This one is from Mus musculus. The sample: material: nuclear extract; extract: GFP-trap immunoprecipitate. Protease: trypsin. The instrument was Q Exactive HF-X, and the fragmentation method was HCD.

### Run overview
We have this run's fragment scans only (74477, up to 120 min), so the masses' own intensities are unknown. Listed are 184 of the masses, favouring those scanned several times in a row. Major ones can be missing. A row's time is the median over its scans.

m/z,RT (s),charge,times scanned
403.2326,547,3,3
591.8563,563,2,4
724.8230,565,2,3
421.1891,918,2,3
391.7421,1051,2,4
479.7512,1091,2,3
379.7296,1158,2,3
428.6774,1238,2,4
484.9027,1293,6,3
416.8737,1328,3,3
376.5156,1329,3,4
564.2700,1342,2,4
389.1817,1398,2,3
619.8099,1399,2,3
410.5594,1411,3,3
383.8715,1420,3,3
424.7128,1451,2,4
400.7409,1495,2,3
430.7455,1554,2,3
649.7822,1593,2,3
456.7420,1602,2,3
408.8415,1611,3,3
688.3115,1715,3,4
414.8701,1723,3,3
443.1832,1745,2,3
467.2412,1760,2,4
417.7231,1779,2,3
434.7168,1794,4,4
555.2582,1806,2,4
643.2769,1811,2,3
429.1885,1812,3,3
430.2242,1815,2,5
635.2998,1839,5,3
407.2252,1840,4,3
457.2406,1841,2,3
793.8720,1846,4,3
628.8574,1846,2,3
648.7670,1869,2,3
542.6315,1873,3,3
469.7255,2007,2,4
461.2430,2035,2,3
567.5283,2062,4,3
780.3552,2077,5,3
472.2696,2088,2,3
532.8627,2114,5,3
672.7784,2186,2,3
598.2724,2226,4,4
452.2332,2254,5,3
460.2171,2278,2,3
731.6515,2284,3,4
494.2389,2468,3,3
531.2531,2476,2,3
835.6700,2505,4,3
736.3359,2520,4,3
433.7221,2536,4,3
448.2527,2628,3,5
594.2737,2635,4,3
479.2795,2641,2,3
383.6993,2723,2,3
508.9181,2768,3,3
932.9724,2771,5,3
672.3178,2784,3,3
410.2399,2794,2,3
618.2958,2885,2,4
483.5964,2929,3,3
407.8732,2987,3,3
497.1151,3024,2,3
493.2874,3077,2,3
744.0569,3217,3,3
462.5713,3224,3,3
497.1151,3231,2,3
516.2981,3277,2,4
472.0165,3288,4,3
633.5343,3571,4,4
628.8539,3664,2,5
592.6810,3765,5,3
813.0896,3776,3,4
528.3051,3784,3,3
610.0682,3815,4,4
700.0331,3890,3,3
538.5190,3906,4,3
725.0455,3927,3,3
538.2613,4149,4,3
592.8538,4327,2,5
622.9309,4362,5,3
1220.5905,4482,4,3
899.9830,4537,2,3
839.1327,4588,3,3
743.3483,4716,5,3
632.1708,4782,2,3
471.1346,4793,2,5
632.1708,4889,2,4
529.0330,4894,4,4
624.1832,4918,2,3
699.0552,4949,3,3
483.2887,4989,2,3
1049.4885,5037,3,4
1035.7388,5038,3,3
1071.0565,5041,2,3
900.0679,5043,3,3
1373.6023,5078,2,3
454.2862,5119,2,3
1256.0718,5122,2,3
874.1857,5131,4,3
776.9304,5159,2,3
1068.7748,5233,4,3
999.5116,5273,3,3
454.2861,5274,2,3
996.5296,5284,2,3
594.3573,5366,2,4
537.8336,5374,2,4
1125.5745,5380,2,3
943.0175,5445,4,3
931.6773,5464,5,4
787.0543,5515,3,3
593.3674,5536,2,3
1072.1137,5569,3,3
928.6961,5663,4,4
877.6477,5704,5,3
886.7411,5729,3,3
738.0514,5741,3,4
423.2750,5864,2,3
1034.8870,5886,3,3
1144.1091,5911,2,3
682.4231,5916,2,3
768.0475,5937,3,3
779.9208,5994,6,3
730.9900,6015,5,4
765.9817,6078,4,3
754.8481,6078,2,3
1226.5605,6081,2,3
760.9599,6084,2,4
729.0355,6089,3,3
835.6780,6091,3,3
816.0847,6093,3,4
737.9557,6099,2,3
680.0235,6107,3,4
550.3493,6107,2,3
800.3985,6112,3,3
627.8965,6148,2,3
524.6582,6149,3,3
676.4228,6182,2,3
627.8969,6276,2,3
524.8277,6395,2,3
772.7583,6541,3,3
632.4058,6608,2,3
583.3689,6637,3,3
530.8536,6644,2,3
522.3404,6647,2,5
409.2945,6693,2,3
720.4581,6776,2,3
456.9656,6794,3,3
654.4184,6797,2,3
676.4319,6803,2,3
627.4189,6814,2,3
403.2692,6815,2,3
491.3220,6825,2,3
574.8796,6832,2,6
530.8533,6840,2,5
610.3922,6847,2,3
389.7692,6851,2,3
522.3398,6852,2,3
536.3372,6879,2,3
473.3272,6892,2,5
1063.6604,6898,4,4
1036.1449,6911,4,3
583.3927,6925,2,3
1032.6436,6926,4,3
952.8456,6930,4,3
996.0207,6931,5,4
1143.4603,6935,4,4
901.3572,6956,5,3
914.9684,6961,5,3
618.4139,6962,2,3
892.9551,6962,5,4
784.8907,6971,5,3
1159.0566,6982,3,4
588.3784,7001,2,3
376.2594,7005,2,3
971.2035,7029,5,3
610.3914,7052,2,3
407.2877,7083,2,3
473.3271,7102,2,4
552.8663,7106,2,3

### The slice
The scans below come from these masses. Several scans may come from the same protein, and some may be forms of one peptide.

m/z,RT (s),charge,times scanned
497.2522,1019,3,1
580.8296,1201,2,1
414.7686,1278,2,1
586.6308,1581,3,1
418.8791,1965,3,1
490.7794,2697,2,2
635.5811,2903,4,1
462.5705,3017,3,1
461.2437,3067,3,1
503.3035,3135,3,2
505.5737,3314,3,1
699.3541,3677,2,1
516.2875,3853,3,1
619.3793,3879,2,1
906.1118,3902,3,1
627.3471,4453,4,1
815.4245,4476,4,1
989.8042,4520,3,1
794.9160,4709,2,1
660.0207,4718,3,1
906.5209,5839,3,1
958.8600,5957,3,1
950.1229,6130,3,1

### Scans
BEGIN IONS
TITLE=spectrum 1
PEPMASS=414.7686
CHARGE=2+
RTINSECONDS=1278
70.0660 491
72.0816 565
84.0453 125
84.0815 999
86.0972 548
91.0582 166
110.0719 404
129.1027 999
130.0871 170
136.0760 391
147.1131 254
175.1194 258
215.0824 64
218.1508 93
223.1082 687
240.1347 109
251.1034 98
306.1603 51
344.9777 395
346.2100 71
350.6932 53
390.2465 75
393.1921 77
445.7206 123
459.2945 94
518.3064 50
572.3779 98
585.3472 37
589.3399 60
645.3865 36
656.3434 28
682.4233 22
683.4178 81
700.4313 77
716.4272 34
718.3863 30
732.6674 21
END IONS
Candidate: KQILQAK
Assignment confidence: uncertain
Other possibilities: KQLLQAK (uncertain)
These differ only by I and L, which have the same mass.
Peak labels under the best match: 147.1131 = y1; 218.1508 = y2; 346.2100 = y3; 459.2945 = y4; 572.3779 = y5; 700.4313 = y6; 682.4233 = b6; 129.1027 = y1-H2O; 130.0871 = y1-NH3; 683.4178 = y6-NH3; 240.1347 = b2-NH3; 84.0453 = immonium Q-NH3; 84.0815 = immonium K-NH3; 86.0972 = immonium L/I

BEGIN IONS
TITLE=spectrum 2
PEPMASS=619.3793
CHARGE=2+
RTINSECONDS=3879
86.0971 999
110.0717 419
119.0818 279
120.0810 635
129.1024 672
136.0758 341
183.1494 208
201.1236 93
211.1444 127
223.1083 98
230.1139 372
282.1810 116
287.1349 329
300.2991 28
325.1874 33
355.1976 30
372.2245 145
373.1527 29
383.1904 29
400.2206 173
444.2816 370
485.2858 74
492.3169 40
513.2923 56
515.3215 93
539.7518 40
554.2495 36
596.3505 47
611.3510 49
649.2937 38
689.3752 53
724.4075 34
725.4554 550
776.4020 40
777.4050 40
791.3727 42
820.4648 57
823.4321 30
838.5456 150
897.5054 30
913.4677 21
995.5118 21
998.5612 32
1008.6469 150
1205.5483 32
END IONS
Candidate: TQGIIPLAPISK
Assignment confidence: secure
Peak labels: 444.2816 = y4; 515.3215 = y5; 725.4554 = y7; 838.5456 = y8; 1008.6469 = y10; 230.1139 = b2; 287.1349 = b3; 400.2206 = b4; 129.1024 = y1-H2O; 383.1904 = b4-NH3; 372.2245 = a4; 183.1494 = internal-IP-CO; 201.1236 = internal-IS; 211.1444 = internal-IP; 282.1810 = internal-PLA; 492.3169 = internal-PLAPI; 86.0971 = immonium L/I

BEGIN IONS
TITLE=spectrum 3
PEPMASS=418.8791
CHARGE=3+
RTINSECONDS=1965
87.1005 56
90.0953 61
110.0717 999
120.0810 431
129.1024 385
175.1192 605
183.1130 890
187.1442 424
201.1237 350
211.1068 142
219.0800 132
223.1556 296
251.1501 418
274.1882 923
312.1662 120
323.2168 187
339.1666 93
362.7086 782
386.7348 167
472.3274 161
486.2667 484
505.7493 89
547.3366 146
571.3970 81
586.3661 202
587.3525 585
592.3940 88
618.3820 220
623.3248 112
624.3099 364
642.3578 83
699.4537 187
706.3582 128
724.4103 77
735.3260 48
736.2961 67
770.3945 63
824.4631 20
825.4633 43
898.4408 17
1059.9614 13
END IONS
Candidate: EVQQFHPDVR
Assignment confidence: secure
Peak labels: 175.1192 = y1; 274.1882 = y2; 486.2667 = y4; 623.3248 = y5; 312.1662 = y5(2+); 770.3945 = y6; 211.1068 = b2-H2O; 339.1666 = b3-H2O; 201.1237 = a2; 110.0717 = immonium H; 120.0810 = immonium F

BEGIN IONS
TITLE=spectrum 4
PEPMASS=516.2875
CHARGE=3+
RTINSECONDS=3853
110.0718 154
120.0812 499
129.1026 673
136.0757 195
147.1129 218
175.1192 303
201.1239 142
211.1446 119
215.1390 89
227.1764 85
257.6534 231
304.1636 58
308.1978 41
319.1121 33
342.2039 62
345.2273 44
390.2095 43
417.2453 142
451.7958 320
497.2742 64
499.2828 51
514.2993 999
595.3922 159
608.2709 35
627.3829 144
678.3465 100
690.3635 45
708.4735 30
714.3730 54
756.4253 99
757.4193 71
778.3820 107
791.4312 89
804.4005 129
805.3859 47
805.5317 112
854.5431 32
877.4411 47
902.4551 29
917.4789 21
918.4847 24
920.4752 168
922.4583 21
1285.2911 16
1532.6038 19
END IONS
Candidate: YKIDASLEIPLER
Assignment confidence: secure
Peak labels: 175.1192 = y1; 304.1636 = y2; 417.2453 = y3; 514.2993 = y4; 257.6534 = y4(2+); 627.3829 = y5; 756.4253 = y6; 678.3465 = b6; 791.4312 = b7; 920.4752 = b8; 497.2742 = y4-NH3; 902.4551 = b8-H2O; 201.1239 = internal-SL; 211.1446 = internal-IP; 136.0757 = immonium Y

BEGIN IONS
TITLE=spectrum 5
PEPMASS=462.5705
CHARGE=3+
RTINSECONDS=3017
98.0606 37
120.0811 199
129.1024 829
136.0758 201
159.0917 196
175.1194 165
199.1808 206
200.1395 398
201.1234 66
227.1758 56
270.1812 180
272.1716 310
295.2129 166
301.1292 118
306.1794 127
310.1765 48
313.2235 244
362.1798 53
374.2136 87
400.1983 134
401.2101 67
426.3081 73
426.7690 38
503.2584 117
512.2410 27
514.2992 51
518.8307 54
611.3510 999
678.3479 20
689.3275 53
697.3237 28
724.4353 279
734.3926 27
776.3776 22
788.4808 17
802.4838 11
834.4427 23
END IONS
Candidate: YHVPLSWEQAR
Assignment confidence: secure
Peak labels: 175.1194 = y1; 374.2136 = y3; 503.2584 = y4; 689.3275 = y5; 776.3776 = y6; 301.1292 = b2; 400.1983 = b3; 136.0758 = immonium Y; 159.0917 = immonium W

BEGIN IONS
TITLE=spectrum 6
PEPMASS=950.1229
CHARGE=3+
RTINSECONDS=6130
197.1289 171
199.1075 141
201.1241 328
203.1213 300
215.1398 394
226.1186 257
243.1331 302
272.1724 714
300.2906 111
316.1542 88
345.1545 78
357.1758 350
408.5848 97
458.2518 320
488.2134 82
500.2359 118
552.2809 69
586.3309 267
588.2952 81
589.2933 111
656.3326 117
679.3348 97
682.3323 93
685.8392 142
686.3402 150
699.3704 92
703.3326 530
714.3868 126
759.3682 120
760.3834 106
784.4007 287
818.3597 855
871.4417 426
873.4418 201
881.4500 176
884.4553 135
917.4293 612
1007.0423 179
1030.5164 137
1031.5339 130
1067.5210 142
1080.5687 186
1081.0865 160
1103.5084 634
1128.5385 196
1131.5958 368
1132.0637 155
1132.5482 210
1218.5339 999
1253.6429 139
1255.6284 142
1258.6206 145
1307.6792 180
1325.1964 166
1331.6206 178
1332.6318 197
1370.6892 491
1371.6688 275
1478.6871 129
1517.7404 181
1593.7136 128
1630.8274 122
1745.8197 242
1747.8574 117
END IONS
Candidate: LENMVQRPSTVDFIDWVDNMWPR
Assignment confidence: secure
Peak labels: 272.1724 = y2; 458.2518 = y3; 589.2933 = y4; 703.3326 = y5; 818.3597 = y6; 917.4293 = y7; 1103.5084 = y8; 1218.5339 = y9; 1331.6206 = y10; 1478.6871 = y11; 1593.7136 = y12; 1067.5210 = y17(2+); 243.1331 = b2; 357.1758 = b3; 488.2134 = b4; 871.4417 = b7; 1255.6284 = b11; 1370.6892 = b12; 685.8392 = b12(2+); 1517.7404 = b13; 759.3682 = b13(2+); 1630.8274 = b14; 215.1398 = a2; 201.1241 = internal-TV; 500.2359 = internal-PSTVD; 686.3402 = b12(2+)+i; 1332.6318 = y10+i

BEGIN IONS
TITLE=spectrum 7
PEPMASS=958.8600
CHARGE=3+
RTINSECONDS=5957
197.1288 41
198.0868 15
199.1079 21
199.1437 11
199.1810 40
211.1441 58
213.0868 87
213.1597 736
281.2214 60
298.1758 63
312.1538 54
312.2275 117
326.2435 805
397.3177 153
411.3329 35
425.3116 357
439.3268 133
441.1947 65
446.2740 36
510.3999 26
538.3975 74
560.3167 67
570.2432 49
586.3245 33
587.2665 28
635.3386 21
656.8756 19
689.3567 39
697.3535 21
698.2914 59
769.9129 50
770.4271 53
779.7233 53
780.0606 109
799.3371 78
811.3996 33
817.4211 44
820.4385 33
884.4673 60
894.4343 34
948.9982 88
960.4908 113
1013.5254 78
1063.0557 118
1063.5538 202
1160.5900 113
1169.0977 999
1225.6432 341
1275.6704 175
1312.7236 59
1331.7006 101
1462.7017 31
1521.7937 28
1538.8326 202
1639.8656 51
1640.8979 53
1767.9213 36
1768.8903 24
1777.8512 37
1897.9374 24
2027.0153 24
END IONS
Candidate: LVLVLPDVEEQTPESPGRILENWLK
Assignment confidence: secure
Peak labels: 446.2740 = y3; 560.3167 = y4; 689.3567 = y5; 1312.7236 = y11; 656.8756 = y11(2+); 1538.8326 = y13; 769.9129 = y13(2+); 1639.8656 = y14; 820.4385 = y14(2+); 1767.9213 = y15; 884.4673 = y15(2+); 948.9982 = y16(2+); 1013.5254 = y17(2+); 1063.0557 = y18(2+); 1169.0977 = y20(2+); 1225.6432 = y21(2+); 1331.7006 = y23(2+); 213.1597 = b2; 326.2435 = b3; 425.3116 = b4; 538.3975 = b5; 1521.7937 = y13-NH3; 1160.5900 = y20-NH3(2+); 397.3177 = a4; 510.3999 = a5; 199.1079 = internal-TP; 211.1441 = internal-LP; 213.0868 = internal-PD; 312.1538 = internal-PDV; 312.2275 = internal-VLV; 441.1947 = internal-PDVE; 570.2432 = internal-PDVEE; 1063.5538 = y18(2+)+i

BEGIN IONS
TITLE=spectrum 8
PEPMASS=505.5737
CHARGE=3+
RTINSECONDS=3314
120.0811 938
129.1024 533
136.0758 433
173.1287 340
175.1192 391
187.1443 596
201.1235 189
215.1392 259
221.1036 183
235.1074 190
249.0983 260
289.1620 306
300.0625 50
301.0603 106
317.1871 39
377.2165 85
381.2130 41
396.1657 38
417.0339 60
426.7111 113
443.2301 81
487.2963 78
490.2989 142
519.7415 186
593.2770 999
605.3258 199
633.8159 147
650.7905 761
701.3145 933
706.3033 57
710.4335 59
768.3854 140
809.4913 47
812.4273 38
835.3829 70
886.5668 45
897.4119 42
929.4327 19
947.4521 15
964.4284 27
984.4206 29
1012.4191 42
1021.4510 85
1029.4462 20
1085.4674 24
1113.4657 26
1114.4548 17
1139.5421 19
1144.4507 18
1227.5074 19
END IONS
Candidate: ITDFGEFMRENR
Assignment confidence: secure
Peak labels: 175.1192 = y1; 289.1620 = y2; 426.7111 = y6(2+); 519.7415 = y8(2+); 593.2770 = y9(2+); 650.7905 = y10(2+); 701.3145 = y11(2+); 215.1392 = b2; 835.3829 = y6-NH3; 964.4284 = y7-NH3; 1021.4510 = y8-NH3; 187.1443 = a2; 120.0811 = immonium F

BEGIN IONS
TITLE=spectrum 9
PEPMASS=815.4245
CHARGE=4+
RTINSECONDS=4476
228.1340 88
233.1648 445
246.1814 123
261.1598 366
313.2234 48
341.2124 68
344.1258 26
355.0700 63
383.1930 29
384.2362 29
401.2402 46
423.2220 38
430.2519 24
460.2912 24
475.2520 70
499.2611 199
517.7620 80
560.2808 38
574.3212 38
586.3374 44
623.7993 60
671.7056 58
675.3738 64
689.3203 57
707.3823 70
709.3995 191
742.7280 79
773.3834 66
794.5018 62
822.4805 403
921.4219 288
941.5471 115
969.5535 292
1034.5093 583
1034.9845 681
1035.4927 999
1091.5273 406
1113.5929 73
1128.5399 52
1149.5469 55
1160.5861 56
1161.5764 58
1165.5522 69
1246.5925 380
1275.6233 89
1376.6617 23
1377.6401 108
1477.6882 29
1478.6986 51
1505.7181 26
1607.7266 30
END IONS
Candidate: GGLRDPLIFKNSDGLGIKMPDPDFTVNDVK
Assignment confidence: secure
Peak labels: 246.1814 = y2; 475.2520 = y4; 574.3212 = y5; 675.3738 = y6; 1034.5093 = y9; 517.7620 = y9(2+); 1149.5469 = y10; 1246.5925 = y11; 623.7993 = y11(2+); 1377.6401 = y12; 689.3203 = y12(2+); 1505.7181 = y13; 228.1340 = b3; 384.2362 = b4; 499.2611 = b5; 709.3995 = b7; 822.4805 = b8; 969.5535 = b9; 707.3823 = b13(2+); 941.5471 = b18(2+); 671.7056 = b19(3+); 233.1648 = internal-IF-CO; 261.1598 = internal-IF; 344.1258 = internal-MPD; 430.2519 = internal-GIKM

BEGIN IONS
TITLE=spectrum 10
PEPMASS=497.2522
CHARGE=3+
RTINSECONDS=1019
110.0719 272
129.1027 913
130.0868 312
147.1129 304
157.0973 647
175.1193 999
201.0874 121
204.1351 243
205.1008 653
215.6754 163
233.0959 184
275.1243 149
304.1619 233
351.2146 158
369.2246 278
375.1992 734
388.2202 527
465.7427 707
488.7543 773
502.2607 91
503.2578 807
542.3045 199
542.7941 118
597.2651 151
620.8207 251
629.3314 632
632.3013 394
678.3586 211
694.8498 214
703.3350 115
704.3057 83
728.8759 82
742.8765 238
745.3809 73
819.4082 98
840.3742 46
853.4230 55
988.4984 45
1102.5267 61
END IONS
Candidate: TMVREKENNPSGK
Assignment confidence: secure
Peak labels: 147.1129 = y1; 204.1351 = y2; 388.2202 = y4; 502.2607 = y5; 629.3314 = y11(2+); 694.8498 = y12(2+); 233.0959 = b2; 988.4984 = b8; 1102.5267 = b9; 129.1027 = y1-H2O; 130.0868 = y1-NH3; 620.8207 = y11-NH3(2+); 205.1008 = a2; 745.3809 = p(2+)

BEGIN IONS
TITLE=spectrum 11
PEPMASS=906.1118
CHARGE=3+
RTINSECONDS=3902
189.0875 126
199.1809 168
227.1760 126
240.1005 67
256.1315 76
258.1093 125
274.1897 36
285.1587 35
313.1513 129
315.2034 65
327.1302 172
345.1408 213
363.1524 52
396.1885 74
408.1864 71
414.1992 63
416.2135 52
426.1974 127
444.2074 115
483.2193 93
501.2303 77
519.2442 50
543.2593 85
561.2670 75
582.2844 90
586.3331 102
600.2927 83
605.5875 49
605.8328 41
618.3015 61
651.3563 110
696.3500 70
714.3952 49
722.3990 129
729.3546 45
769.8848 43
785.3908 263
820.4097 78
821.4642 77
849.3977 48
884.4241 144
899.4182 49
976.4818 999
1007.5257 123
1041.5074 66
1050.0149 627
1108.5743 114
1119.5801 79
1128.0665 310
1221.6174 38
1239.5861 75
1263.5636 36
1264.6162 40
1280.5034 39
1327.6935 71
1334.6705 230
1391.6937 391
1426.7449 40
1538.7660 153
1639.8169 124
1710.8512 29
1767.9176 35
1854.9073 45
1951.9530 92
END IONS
Candidate: STSSVGVFPSGATFGPETGEVAGSGFRK
Assignment confidence: secure
Peak labels: 651.3563 = y6; 722.3990 = y7; 821.4642 = y8; 1007.5257 = y10; 1108.5743 = y11; 1334.6705 = y13; 1391.6937 = y14; 696.3500 = y14(2+); 1538.7660 = y15; 769.8848 = y15(2+); 1639.8169 = y16; 820.4097 = y16(2+); 1710.8512 = y17; 1854.9073 = y19; 1951.9530 = y20; 976.4818 = y20(2+); 1050.0149 = y21(2+); 1128.0665 = y23(2+); 1264.6162 = y26(2+); 189.0875 = b2; 363.1524 = b4; 519.2442 = b6; 618.3015 = b7; 1041.5074 = y21-NH3(2+); 258.1093 = b3-H2O; 345.1408 = b4-H2O; 444.2074 = b5-H2O; 501.2303 = b6-H2O; 600.2927 = b7-H2O; 313.1513 = internal-PSGA; 414.1992 = internal-PSGAT; 561.2670 = internal-PSGATF

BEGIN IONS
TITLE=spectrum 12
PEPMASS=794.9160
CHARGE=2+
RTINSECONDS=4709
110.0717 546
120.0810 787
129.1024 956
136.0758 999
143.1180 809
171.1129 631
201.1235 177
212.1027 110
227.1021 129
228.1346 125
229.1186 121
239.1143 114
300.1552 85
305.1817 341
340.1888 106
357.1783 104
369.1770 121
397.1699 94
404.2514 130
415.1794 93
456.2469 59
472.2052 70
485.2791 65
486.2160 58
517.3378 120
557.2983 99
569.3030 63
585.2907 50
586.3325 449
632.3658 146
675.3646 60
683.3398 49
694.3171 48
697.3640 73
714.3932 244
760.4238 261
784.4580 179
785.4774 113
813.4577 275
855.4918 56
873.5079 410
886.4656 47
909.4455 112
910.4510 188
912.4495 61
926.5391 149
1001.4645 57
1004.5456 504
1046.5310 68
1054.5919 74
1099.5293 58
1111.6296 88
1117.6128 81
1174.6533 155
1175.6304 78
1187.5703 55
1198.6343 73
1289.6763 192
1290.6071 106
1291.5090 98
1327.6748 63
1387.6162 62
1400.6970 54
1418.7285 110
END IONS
Candidate: AVEDGLMLQDLVSAK
Assignment confidence: secure
Peak labels: 305.1817 = y3; 404.2514 = y4; 517.3378 = y5; 632.3658 = y6; 760.4238 = y7; 873.5079 = y8; 1004.5456 = y9; 1117.6128 = y10; 1174.6533 = y11; 1289.6763 = y12; 1418.7285 = y13; 171.1129 = b2; 300.1552 = b3; 415.1794 = b4; 472.2052 = b5; 585.2907 = b6; 129.1024 = y1-H2O; 201.1235 = y2-NH3; 855.4918 = y8-H2O; 1400.6970 = y13-H2O; 397.1699 = b4-H2O; 143.1180 = a2; 557.2983 = a6; 357.1783 = internal-LQD; 456.2469 = internal-QDLV

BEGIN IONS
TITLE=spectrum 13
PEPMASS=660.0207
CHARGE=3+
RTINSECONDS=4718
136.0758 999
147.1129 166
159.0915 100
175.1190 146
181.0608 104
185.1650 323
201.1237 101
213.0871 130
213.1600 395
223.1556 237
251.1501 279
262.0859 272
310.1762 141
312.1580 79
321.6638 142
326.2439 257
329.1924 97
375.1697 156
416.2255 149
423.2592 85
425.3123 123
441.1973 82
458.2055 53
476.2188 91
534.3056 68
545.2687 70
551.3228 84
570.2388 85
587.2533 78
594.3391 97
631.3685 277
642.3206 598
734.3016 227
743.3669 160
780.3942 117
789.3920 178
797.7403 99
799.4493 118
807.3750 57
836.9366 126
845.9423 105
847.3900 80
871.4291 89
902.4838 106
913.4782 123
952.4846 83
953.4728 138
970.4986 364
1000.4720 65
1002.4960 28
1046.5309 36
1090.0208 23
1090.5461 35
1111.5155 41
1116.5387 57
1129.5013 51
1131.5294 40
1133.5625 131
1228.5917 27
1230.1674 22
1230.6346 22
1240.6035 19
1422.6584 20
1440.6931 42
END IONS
Compared with scan 7, the neutral mass is about 896.52 Da lighter. The peaks in common include that scan's b2, b3 and b4. Moved by the same mass: scan 7's y13 to 642.3206 (y6 here).
Candidate: LVLVLPDVEEQTPESPGR
Assignment confidence: secure
Peak labels: 175.1190 = y1; 329.1924 = y3; 416.2255 = y4; 545.2687 = y5; 642.3206 = y6; 321.6638 = y6(2+); 743.3669 = y7; 871.4291 = y8; 1000.4720 = y9; 1228.5917 = y11; 213.1600 = b2; 326.2439 = b3; 425.3123 = b4; 1422.6584 = y13-H2O; 185.1650 = a2; 312.1580 = internal-PDV; 441.1973 = internal-PDVE; 570.2388 = internal-PDVEE
Further peaks fit a co-eluting peptide: NM[Oxidation]LTEELYGNTFQLYK, 3+, precursor 660.65. Ions: 147.1129 = y1; 262.0859 = b2; 310.1762 = y2; 375.1697 = b3; 423.2592 = y3; 476.2188 = b4; 551.3228 = y4; 734.3016 = b6; 847.3900 = b7; 913.4782 = y7; 970.4986 = y8; 1133.5625 = y9

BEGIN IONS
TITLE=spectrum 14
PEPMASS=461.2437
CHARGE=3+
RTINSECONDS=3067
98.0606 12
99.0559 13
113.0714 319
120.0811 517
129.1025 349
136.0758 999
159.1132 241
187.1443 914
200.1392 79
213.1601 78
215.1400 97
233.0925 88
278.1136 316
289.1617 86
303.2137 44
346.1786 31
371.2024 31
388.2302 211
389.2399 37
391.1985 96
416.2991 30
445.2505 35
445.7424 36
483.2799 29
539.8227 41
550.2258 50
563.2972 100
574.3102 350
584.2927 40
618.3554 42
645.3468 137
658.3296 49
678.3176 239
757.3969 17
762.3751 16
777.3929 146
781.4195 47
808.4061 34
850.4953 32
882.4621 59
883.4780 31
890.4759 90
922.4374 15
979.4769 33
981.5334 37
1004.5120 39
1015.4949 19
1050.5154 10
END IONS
Candidate: TIYNLVDMERK
Assignment confidence: secure
Peak labels: 303.2137 = y2; 563.2972 = y4; 678.3176 = y5; 777.3929 = y6; 890.4759 = y7; 445.7424 = y7(2+); 1004.5120 = y8; 584.2927 = y9(2+); 215.1400 = b2; 129.1025 = y1-H2O; 187.1443 = a2; 213.1601 = internal-LV; 278.1136 = internal-YN; 391.1985 = internal-IYN; 136.0758 = immonium Y
Further peaks fit a co-eluting peptide: GMAAAGNYAWVNR, 3+, precursor 460.89. Ions: 289.1617 = y2; 388.2302 = y3; 574.3102 = y4; 645.3468 = y5; 808.4061 = y6; 979.4769 = y8; 1050.5154 = y9

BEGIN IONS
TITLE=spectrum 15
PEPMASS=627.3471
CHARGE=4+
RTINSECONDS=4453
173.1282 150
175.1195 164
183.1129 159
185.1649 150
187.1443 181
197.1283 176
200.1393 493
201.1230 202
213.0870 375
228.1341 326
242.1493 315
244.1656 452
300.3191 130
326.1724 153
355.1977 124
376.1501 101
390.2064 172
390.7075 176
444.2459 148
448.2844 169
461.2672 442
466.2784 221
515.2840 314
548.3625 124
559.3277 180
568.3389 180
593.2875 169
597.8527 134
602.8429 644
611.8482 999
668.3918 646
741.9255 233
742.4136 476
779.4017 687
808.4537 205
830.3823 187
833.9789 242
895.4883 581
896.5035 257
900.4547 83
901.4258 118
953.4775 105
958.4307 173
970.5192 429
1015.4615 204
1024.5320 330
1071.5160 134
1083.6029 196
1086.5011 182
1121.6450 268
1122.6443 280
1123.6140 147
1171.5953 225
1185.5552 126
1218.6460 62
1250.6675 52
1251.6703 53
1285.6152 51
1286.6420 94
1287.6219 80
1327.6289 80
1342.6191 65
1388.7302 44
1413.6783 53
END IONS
Candidate: RPRPLSVDLTSIFESGDTFLKK
Assignment confidence: probable
Peak labels: 808.4537 = y7; 895.4883 = y8; 1024.5320 = y9; 1171.5953 = y10; 461.2672 = b8(2+); 568.3389 = b10(2+); 611.8482 = b11(2+); 668.3918 = b12(2+); 741.9255 = b13(2+); 559.3277 = b10-H2O(2+); 602.8429 = b11-H2O(2+)
Further peaks fit a co-eluting peptide: AAVAGEDGRMIAGQVLDINLAAEPK, 4+, precursor 628.08. Ions: 242.1493 = b3; 244.1656 = y2; 444.2459 = y4; 515.2840 = y5; 742.4136 = y7; 970.5192 = y9; 1083.6029 = y10

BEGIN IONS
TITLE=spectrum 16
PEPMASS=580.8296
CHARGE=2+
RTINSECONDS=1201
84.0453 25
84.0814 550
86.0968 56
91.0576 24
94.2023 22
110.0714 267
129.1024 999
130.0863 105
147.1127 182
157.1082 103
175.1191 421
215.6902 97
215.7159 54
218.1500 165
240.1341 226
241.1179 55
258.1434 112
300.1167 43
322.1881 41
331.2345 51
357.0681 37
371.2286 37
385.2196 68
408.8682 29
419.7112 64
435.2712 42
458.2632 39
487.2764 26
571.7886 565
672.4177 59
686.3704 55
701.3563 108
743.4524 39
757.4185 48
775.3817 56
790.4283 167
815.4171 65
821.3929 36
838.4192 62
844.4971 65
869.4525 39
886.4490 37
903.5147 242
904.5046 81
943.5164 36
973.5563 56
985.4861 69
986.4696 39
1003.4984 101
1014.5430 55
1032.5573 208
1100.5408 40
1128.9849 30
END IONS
Candidate: KELSEVEKAK
Assignment confidence: secure
Peak labels: 147.1127 = y1; 218.1500 = y2; 790.4283 = y7; 903.5147 = y8; 1032.5573 = y9; 258.1434 = b2; 371.2286 = b3; 458.2632 = b4; 686.3704 = b6; 815.4171 = b7; 943.5164 = b8; 1014.5430 = b9; 129.1024 = y1-H2O; 130.0863 = y1-NH3; 240.1341 = b2-H2O; 241.1179 = b2-NH3; 84.0453 = immonium E-H2O; 84.0814 = immonium K-NH3; 86.0968 = immonium L/I
Further peaks fit a co-eluting peptide: RVETSQHFR, 2+, precursor 580.30. Ions: 175.1191 = y1; 322.1881 = y2; 385.2196 = b3; 701.3563 = b6; 775.3817 = y6; 838.4192 = b7; 985.4861 = b8; 1003.4984 = y8

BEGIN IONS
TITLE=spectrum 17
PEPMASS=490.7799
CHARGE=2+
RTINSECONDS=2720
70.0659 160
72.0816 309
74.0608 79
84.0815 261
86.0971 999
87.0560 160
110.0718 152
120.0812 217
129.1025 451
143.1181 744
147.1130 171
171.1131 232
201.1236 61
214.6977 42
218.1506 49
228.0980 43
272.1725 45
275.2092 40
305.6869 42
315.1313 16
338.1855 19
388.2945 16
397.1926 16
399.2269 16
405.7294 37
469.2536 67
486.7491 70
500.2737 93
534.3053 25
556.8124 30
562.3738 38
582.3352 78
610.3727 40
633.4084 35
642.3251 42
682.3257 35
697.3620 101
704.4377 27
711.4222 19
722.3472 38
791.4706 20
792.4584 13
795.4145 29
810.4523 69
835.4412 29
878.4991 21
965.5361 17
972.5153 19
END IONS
Candidate: GLLDLGHAGK
Assignment confidence: secure
Peak labels: 147.1130 = y1; 469.2536 = y5; 582.3352 = y6; 697.3620 = y7; 810.4523 = y8; 405.7294 = y8(2+); 171.1131 = b2; 399.2269 = b4; 129.1025 = y1-H2O; 143.1181 = a2; 84.0815 = immonium K-NH3; 86.0971 = immonium L/I; 110.0718 = immonium H

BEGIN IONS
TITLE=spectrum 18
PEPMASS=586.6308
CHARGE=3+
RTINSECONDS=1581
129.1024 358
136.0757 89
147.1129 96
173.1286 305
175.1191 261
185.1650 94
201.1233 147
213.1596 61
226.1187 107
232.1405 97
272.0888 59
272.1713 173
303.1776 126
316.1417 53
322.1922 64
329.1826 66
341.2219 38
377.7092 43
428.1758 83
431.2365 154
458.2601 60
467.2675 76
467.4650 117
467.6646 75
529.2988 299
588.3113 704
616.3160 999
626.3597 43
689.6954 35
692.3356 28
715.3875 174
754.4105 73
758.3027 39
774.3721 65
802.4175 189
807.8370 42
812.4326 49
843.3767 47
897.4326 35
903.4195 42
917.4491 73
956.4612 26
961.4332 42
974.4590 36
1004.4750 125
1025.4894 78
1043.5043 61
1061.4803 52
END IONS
Candidate: SLKEAPQSDSVGQQAGR
Assignment confidence: secure
Peak labels: 175.1191 = y1; 232.1405 = y2; 303.1776 = y3; 431.2365 = y4; 616.3160 = y6; 715.3875 = y7; 802.4175 = y8; 917.4491 = y9; 1004.4750 = y10; 201.1233 = b2; 458.2601 = b4; 529.2988 = b5; 754.4105 = b7; 377.7092 = b7(2+); 956.4612 = b9; 1043.5043 = b10; 1025.4894 = b10-H2O; 173.1286 = a2; 226.1187 = internal-PQ; 329.1826 = internal-KEA; 428.1758 = internal-PQSD

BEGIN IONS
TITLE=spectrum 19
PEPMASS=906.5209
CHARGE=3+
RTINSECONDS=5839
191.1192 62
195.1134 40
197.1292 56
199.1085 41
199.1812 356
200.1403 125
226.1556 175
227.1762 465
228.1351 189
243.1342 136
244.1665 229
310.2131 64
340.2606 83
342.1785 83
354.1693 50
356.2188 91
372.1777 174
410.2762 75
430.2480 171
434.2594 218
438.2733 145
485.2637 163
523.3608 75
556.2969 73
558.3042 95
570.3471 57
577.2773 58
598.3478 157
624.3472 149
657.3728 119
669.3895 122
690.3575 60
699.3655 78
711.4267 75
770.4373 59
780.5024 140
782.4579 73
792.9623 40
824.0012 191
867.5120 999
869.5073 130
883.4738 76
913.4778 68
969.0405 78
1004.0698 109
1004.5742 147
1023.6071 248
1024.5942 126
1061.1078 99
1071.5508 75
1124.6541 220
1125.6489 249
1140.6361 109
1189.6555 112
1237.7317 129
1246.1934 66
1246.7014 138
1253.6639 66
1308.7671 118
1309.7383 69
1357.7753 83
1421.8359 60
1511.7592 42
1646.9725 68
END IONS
Candidate: ILLEELASSDPKLALTGVPIVQWPK
Assignment confidence: secure
Peak labels: 244.1665 = y2; 430.2480 = y3; 558.3042 = y4; 657.3728 = y5; 867.5120 = y7; 434.2594 = y7(2+); 1023.6071 = y9; 1124.6541 = y10; 1237.7317 = y11; 1308.7671 = y12; 1421.8359 = y13; 824.0012 = y15(2+); 1004.0698 = y19(2+); 1189.6555 = y22(2+); 1246.1934 = y23(2+); 227.1762 = b2; 340.2606 = b3; 598.3478 = b5; 711.4267 = b6; 782.4579 = b7; 869.5073 = b8; 1071.5508 = b10; 226.1556 = y2-H2O; 199.1812 = a2; 570.3471 = a5; 197.1292 = internal-VP; 200.1403 = internal-VQ-CO; 228.1351 = internal-VQ; 243.1342 = internal-LE; 310.2131 = internal-VPI; 354.1693 = internal-LEE-H2O; 356.2188 = internal-LLE; 372.1777 = internal-LEE; 410.2762 = internal-PKLA; 438.2733 = internal-PIVQ; 485.2637 = internal-LLEE; 523.3608 = internal-PKLAL; 1004.5742 = y19(2+)+i; 1125.6489 = y10+i; 1246.7014 = y23(2+)+i

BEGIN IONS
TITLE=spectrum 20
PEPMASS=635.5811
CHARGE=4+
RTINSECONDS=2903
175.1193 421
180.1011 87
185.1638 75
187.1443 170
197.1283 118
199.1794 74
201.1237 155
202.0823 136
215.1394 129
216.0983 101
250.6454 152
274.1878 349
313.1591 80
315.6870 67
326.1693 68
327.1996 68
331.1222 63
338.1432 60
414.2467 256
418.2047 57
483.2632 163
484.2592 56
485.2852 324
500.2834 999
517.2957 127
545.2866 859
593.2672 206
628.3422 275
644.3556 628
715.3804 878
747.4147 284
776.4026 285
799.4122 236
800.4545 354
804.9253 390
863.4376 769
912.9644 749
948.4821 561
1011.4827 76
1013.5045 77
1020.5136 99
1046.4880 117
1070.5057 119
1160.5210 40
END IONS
Candidate: RGSLMVASEDNPRLAQVSQPEVR
Assignment confidence: secure
Peak labels: 175.1193 = y1; 274.1878 = y2; 500.2834 = y4; 250.6454 = y4(2+); 628.3422 = y5; 747.4147 = y13(2+); 804.9253 = y14(2+); 948.4821 = y17(2+); 414.2467 = b4; 545.2866 = b5; 644.3556 = b6; 1046.4880 = b10; 799.4122 = b15(2+); 863.4376 = b16(2+); 912.9644 = b17(2+); 1020.5136 = b19(2+); 517.2957 = a5; 201.1237 = internal-SL; 216.0983 = internal-SQ; 326.1693 = internal-PEV

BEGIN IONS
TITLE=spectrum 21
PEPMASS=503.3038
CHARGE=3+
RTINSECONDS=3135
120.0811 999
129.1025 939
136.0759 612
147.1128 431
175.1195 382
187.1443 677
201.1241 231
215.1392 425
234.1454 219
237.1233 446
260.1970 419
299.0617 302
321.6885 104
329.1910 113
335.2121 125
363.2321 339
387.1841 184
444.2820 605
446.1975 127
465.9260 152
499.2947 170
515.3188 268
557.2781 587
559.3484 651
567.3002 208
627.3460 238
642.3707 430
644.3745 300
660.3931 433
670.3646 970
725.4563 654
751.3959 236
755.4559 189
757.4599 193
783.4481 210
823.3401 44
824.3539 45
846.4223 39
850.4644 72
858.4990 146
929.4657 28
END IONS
Against scan 2, this peptide measures about 270.15 Da heavier. Shared peaks include that scan's y4, y5 and y7. Moved by the same mass: that scan's b3 to 557.2781 (b5 here), b4 to 670.3646 (b6 here).
Candidate: NRTQGIIPLAPISK
Assignment confidence: secure
Peak labels: 147.1128 = y1; 234.1454 = y2; 444.2820 = y4; 515.3188 = y5; 725.4563 = y7; 363.2321 = y7(2+); 557.2781 = b5; 670.3646 = b6; 783.4481 = b7; 129.1025 = y1-H2O; 642.3707 = a6; 755.4559 = a7

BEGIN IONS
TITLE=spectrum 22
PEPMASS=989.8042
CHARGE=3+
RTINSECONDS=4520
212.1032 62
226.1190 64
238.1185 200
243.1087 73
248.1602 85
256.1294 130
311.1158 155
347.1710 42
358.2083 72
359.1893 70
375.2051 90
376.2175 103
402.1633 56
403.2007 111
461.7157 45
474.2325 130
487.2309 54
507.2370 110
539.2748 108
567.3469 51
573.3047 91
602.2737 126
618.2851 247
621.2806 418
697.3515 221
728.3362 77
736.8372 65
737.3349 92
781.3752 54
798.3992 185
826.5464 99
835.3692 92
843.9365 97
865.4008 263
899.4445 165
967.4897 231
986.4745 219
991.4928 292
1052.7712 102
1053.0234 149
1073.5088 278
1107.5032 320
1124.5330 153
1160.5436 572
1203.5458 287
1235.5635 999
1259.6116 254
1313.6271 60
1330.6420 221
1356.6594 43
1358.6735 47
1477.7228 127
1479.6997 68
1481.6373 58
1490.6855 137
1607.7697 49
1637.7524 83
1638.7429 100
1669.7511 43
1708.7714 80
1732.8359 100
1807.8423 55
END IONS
Candidate: [Acetyl]-MHPVNPFGGQQPSAFAVSSSTTGTYQTK
Assignment confidence: secure
Peak labels: 248.1602 = y2; 376.2175 = y3; 697.3515 = y6; 798.3992 = y7; 899.4445 = y8; 986.4745 = y9; 1073.5088 = y10; 1160.5436 = y11; 1259.6116 = y12; 1330.6420 = y13; 1477.7228 = y14; 1732.8359 = y17; 311.1158 = b2; 507.2370 = b4; 621.2806 = b5; 865.4008 = b7; 461.7157 = b8(2+); 1107.5032 = b10; 1235.5635 = b11; 618.2851 = b11(2+); 1490.6855 = b14; 1637.7524 = b15; 1708.7714 = b16; 1807.8423 = b17; 358.2083 = y3-H2O; 359.1893 = y3-NH3; 781.3752 = y7-NH3; 1313.6271 = y13-NH3; 736.8372 = b14-H2O(2+); 737.3349 = b14-NH3(2+); 212.1032 = internal-NP; 226.1190 = internal-QP; 238.1185 = internal-PSA-H2O; 243.1087 = internal-GGQ; 256.1294 = internal-PSA; 474.2325 = internal-PSAFA; 487.2309 = internal-PFGGQ; 573.3047 = internal-PSAFAV; 1638.7429 = b15+i

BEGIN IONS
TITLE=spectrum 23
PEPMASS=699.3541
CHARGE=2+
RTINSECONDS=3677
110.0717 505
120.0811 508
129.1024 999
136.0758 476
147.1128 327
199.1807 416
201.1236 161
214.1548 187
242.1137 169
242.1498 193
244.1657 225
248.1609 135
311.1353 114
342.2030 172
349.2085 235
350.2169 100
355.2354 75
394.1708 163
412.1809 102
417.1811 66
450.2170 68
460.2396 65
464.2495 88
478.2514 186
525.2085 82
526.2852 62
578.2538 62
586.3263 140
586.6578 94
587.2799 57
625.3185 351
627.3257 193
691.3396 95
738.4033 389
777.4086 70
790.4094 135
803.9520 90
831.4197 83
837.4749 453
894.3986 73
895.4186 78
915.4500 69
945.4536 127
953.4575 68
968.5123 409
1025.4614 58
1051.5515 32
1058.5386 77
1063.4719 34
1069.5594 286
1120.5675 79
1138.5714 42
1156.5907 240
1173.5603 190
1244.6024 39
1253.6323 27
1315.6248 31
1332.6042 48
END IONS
Candidate: SGPSTMVLFETTK
Assignment confidence: secure
Peak labels: 147.1128 = y1; 248.1609 = y2; 349.2085 = y3; 478.2514 = y4; 625.3185 = y5; 738.4033 = y6; 837.4749 = y7; 968.5123 = y8; 1069.5594 = y9; 1156.5907 = y10; 627.3257 = y11(2+); 242.1137 = b3; 129.1024 = y1-H2O; 460.2396 = y4-H2O; 1051.5515 = y9-H2O; 1138.5714 = y10-H2O; 311.1353 = b4-H2O; 412.1809 = b5-H2O; 417.1811 = internal-PSTM; 120.0811 = immonium F

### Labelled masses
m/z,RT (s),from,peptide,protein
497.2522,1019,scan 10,TMVREKENNPSGK,Kdm2a
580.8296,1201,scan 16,KELSEVEKAK,Kdm2a
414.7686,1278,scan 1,KQILQAK (I or L uncertain),Mcm3ap (or a close relative)
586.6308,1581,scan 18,SLKEAPQSDSVGQQAGR,RIKEN cDNA 2900026A02 gene (A0A1B0GR85)
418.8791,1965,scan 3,EVQQFHPDVR,Mcm3ap
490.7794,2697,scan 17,GLLDLGHAGK,Mcm3ap
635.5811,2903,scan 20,RGSLMVASEDNPRLAQVSQPEVR,RIKEN cDNA 2900026A02 gene (A0A1B0GR85)
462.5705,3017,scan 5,YHVPLSWEQAR,Mcm3ap
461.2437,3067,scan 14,TIYNLVDMERK,IntS13
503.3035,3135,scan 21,NRTQGIIPLAPISK,IntS13
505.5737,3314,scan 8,ITDFGEFMRENR,IntS13
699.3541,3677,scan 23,SGPSTMVLFETTK,RIKEN cDNA 2900026A02 gene (A0A1B0GR85)
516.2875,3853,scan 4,YKIDASLEIPLER,IntS13
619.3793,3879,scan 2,TQGIIPLAPISK,IntS13
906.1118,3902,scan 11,STSSVGVFPSGATFGPETGEVAGSGFRK,Mcm3ap
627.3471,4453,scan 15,RPRPLSVDLTSIFESGDTFLKK,RIKEN cDNA 2900026A02 gene (A0A1B0GR85)
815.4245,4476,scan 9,GGLRDPLIFKNSDGLGIKMPDPDFTVNDVK,Kdm2a
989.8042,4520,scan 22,[Acetyl]-MHPVNPFGGQQPSAFAVSSSTTGTYQTK,Mcm3ap
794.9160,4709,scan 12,AVEDGLMLQDLVSAK,Mcm3ap
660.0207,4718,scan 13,LVLVLPDVEEQTPESPGR,Mcm3ap
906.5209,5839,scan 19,ILLEELASSDPKLALTGVPIVQWPK,Kdm2a
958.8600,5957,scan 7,LVLVLPDVEEQTPESPGRILENWLK,Mcm3ap
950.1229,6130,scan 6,LENMVQRPSTVDFIDWVDNMWPR,a variant or close relative of Kdm2a

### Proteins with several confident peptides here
- Scans 1, 3, 5, 7, 11, 12, 13, 17 and 22: 9 peptides of Germinal-center associated nuclear protein (Mcm3ap, Q9WUU9). These scans cover residues 1-28, 110-137, 816-825, 1287-1296, 1354-1378, 1476-1482, 1505-1519 and 1778-1788 of its 1971 residues. 1 of the peptides could also come from a close relative.
- Scans 2, 4, 8, 14 and 21: 5 peptides of Integrator complex subunit 13 (IntS13, Q8QZV7). These scans cover residues 36-49, 415-426, 435-447 and 497-507 of its 732 residues.
- Scans 6, 9, 10, 16 and 19: 5 peptides of Lysine-specific demethylase 2A (Kdm2a, P59997) or of its close relatives.
- Scans 15, 18, 20 and 23: 4 peptides of RIKEN cDNA 2900026A02 gene (2900026A02Rik, A0A1B0GR85). These scans cover residues 138-150, 283-304, 883-905 and 1219-1235 of its 1767 residues.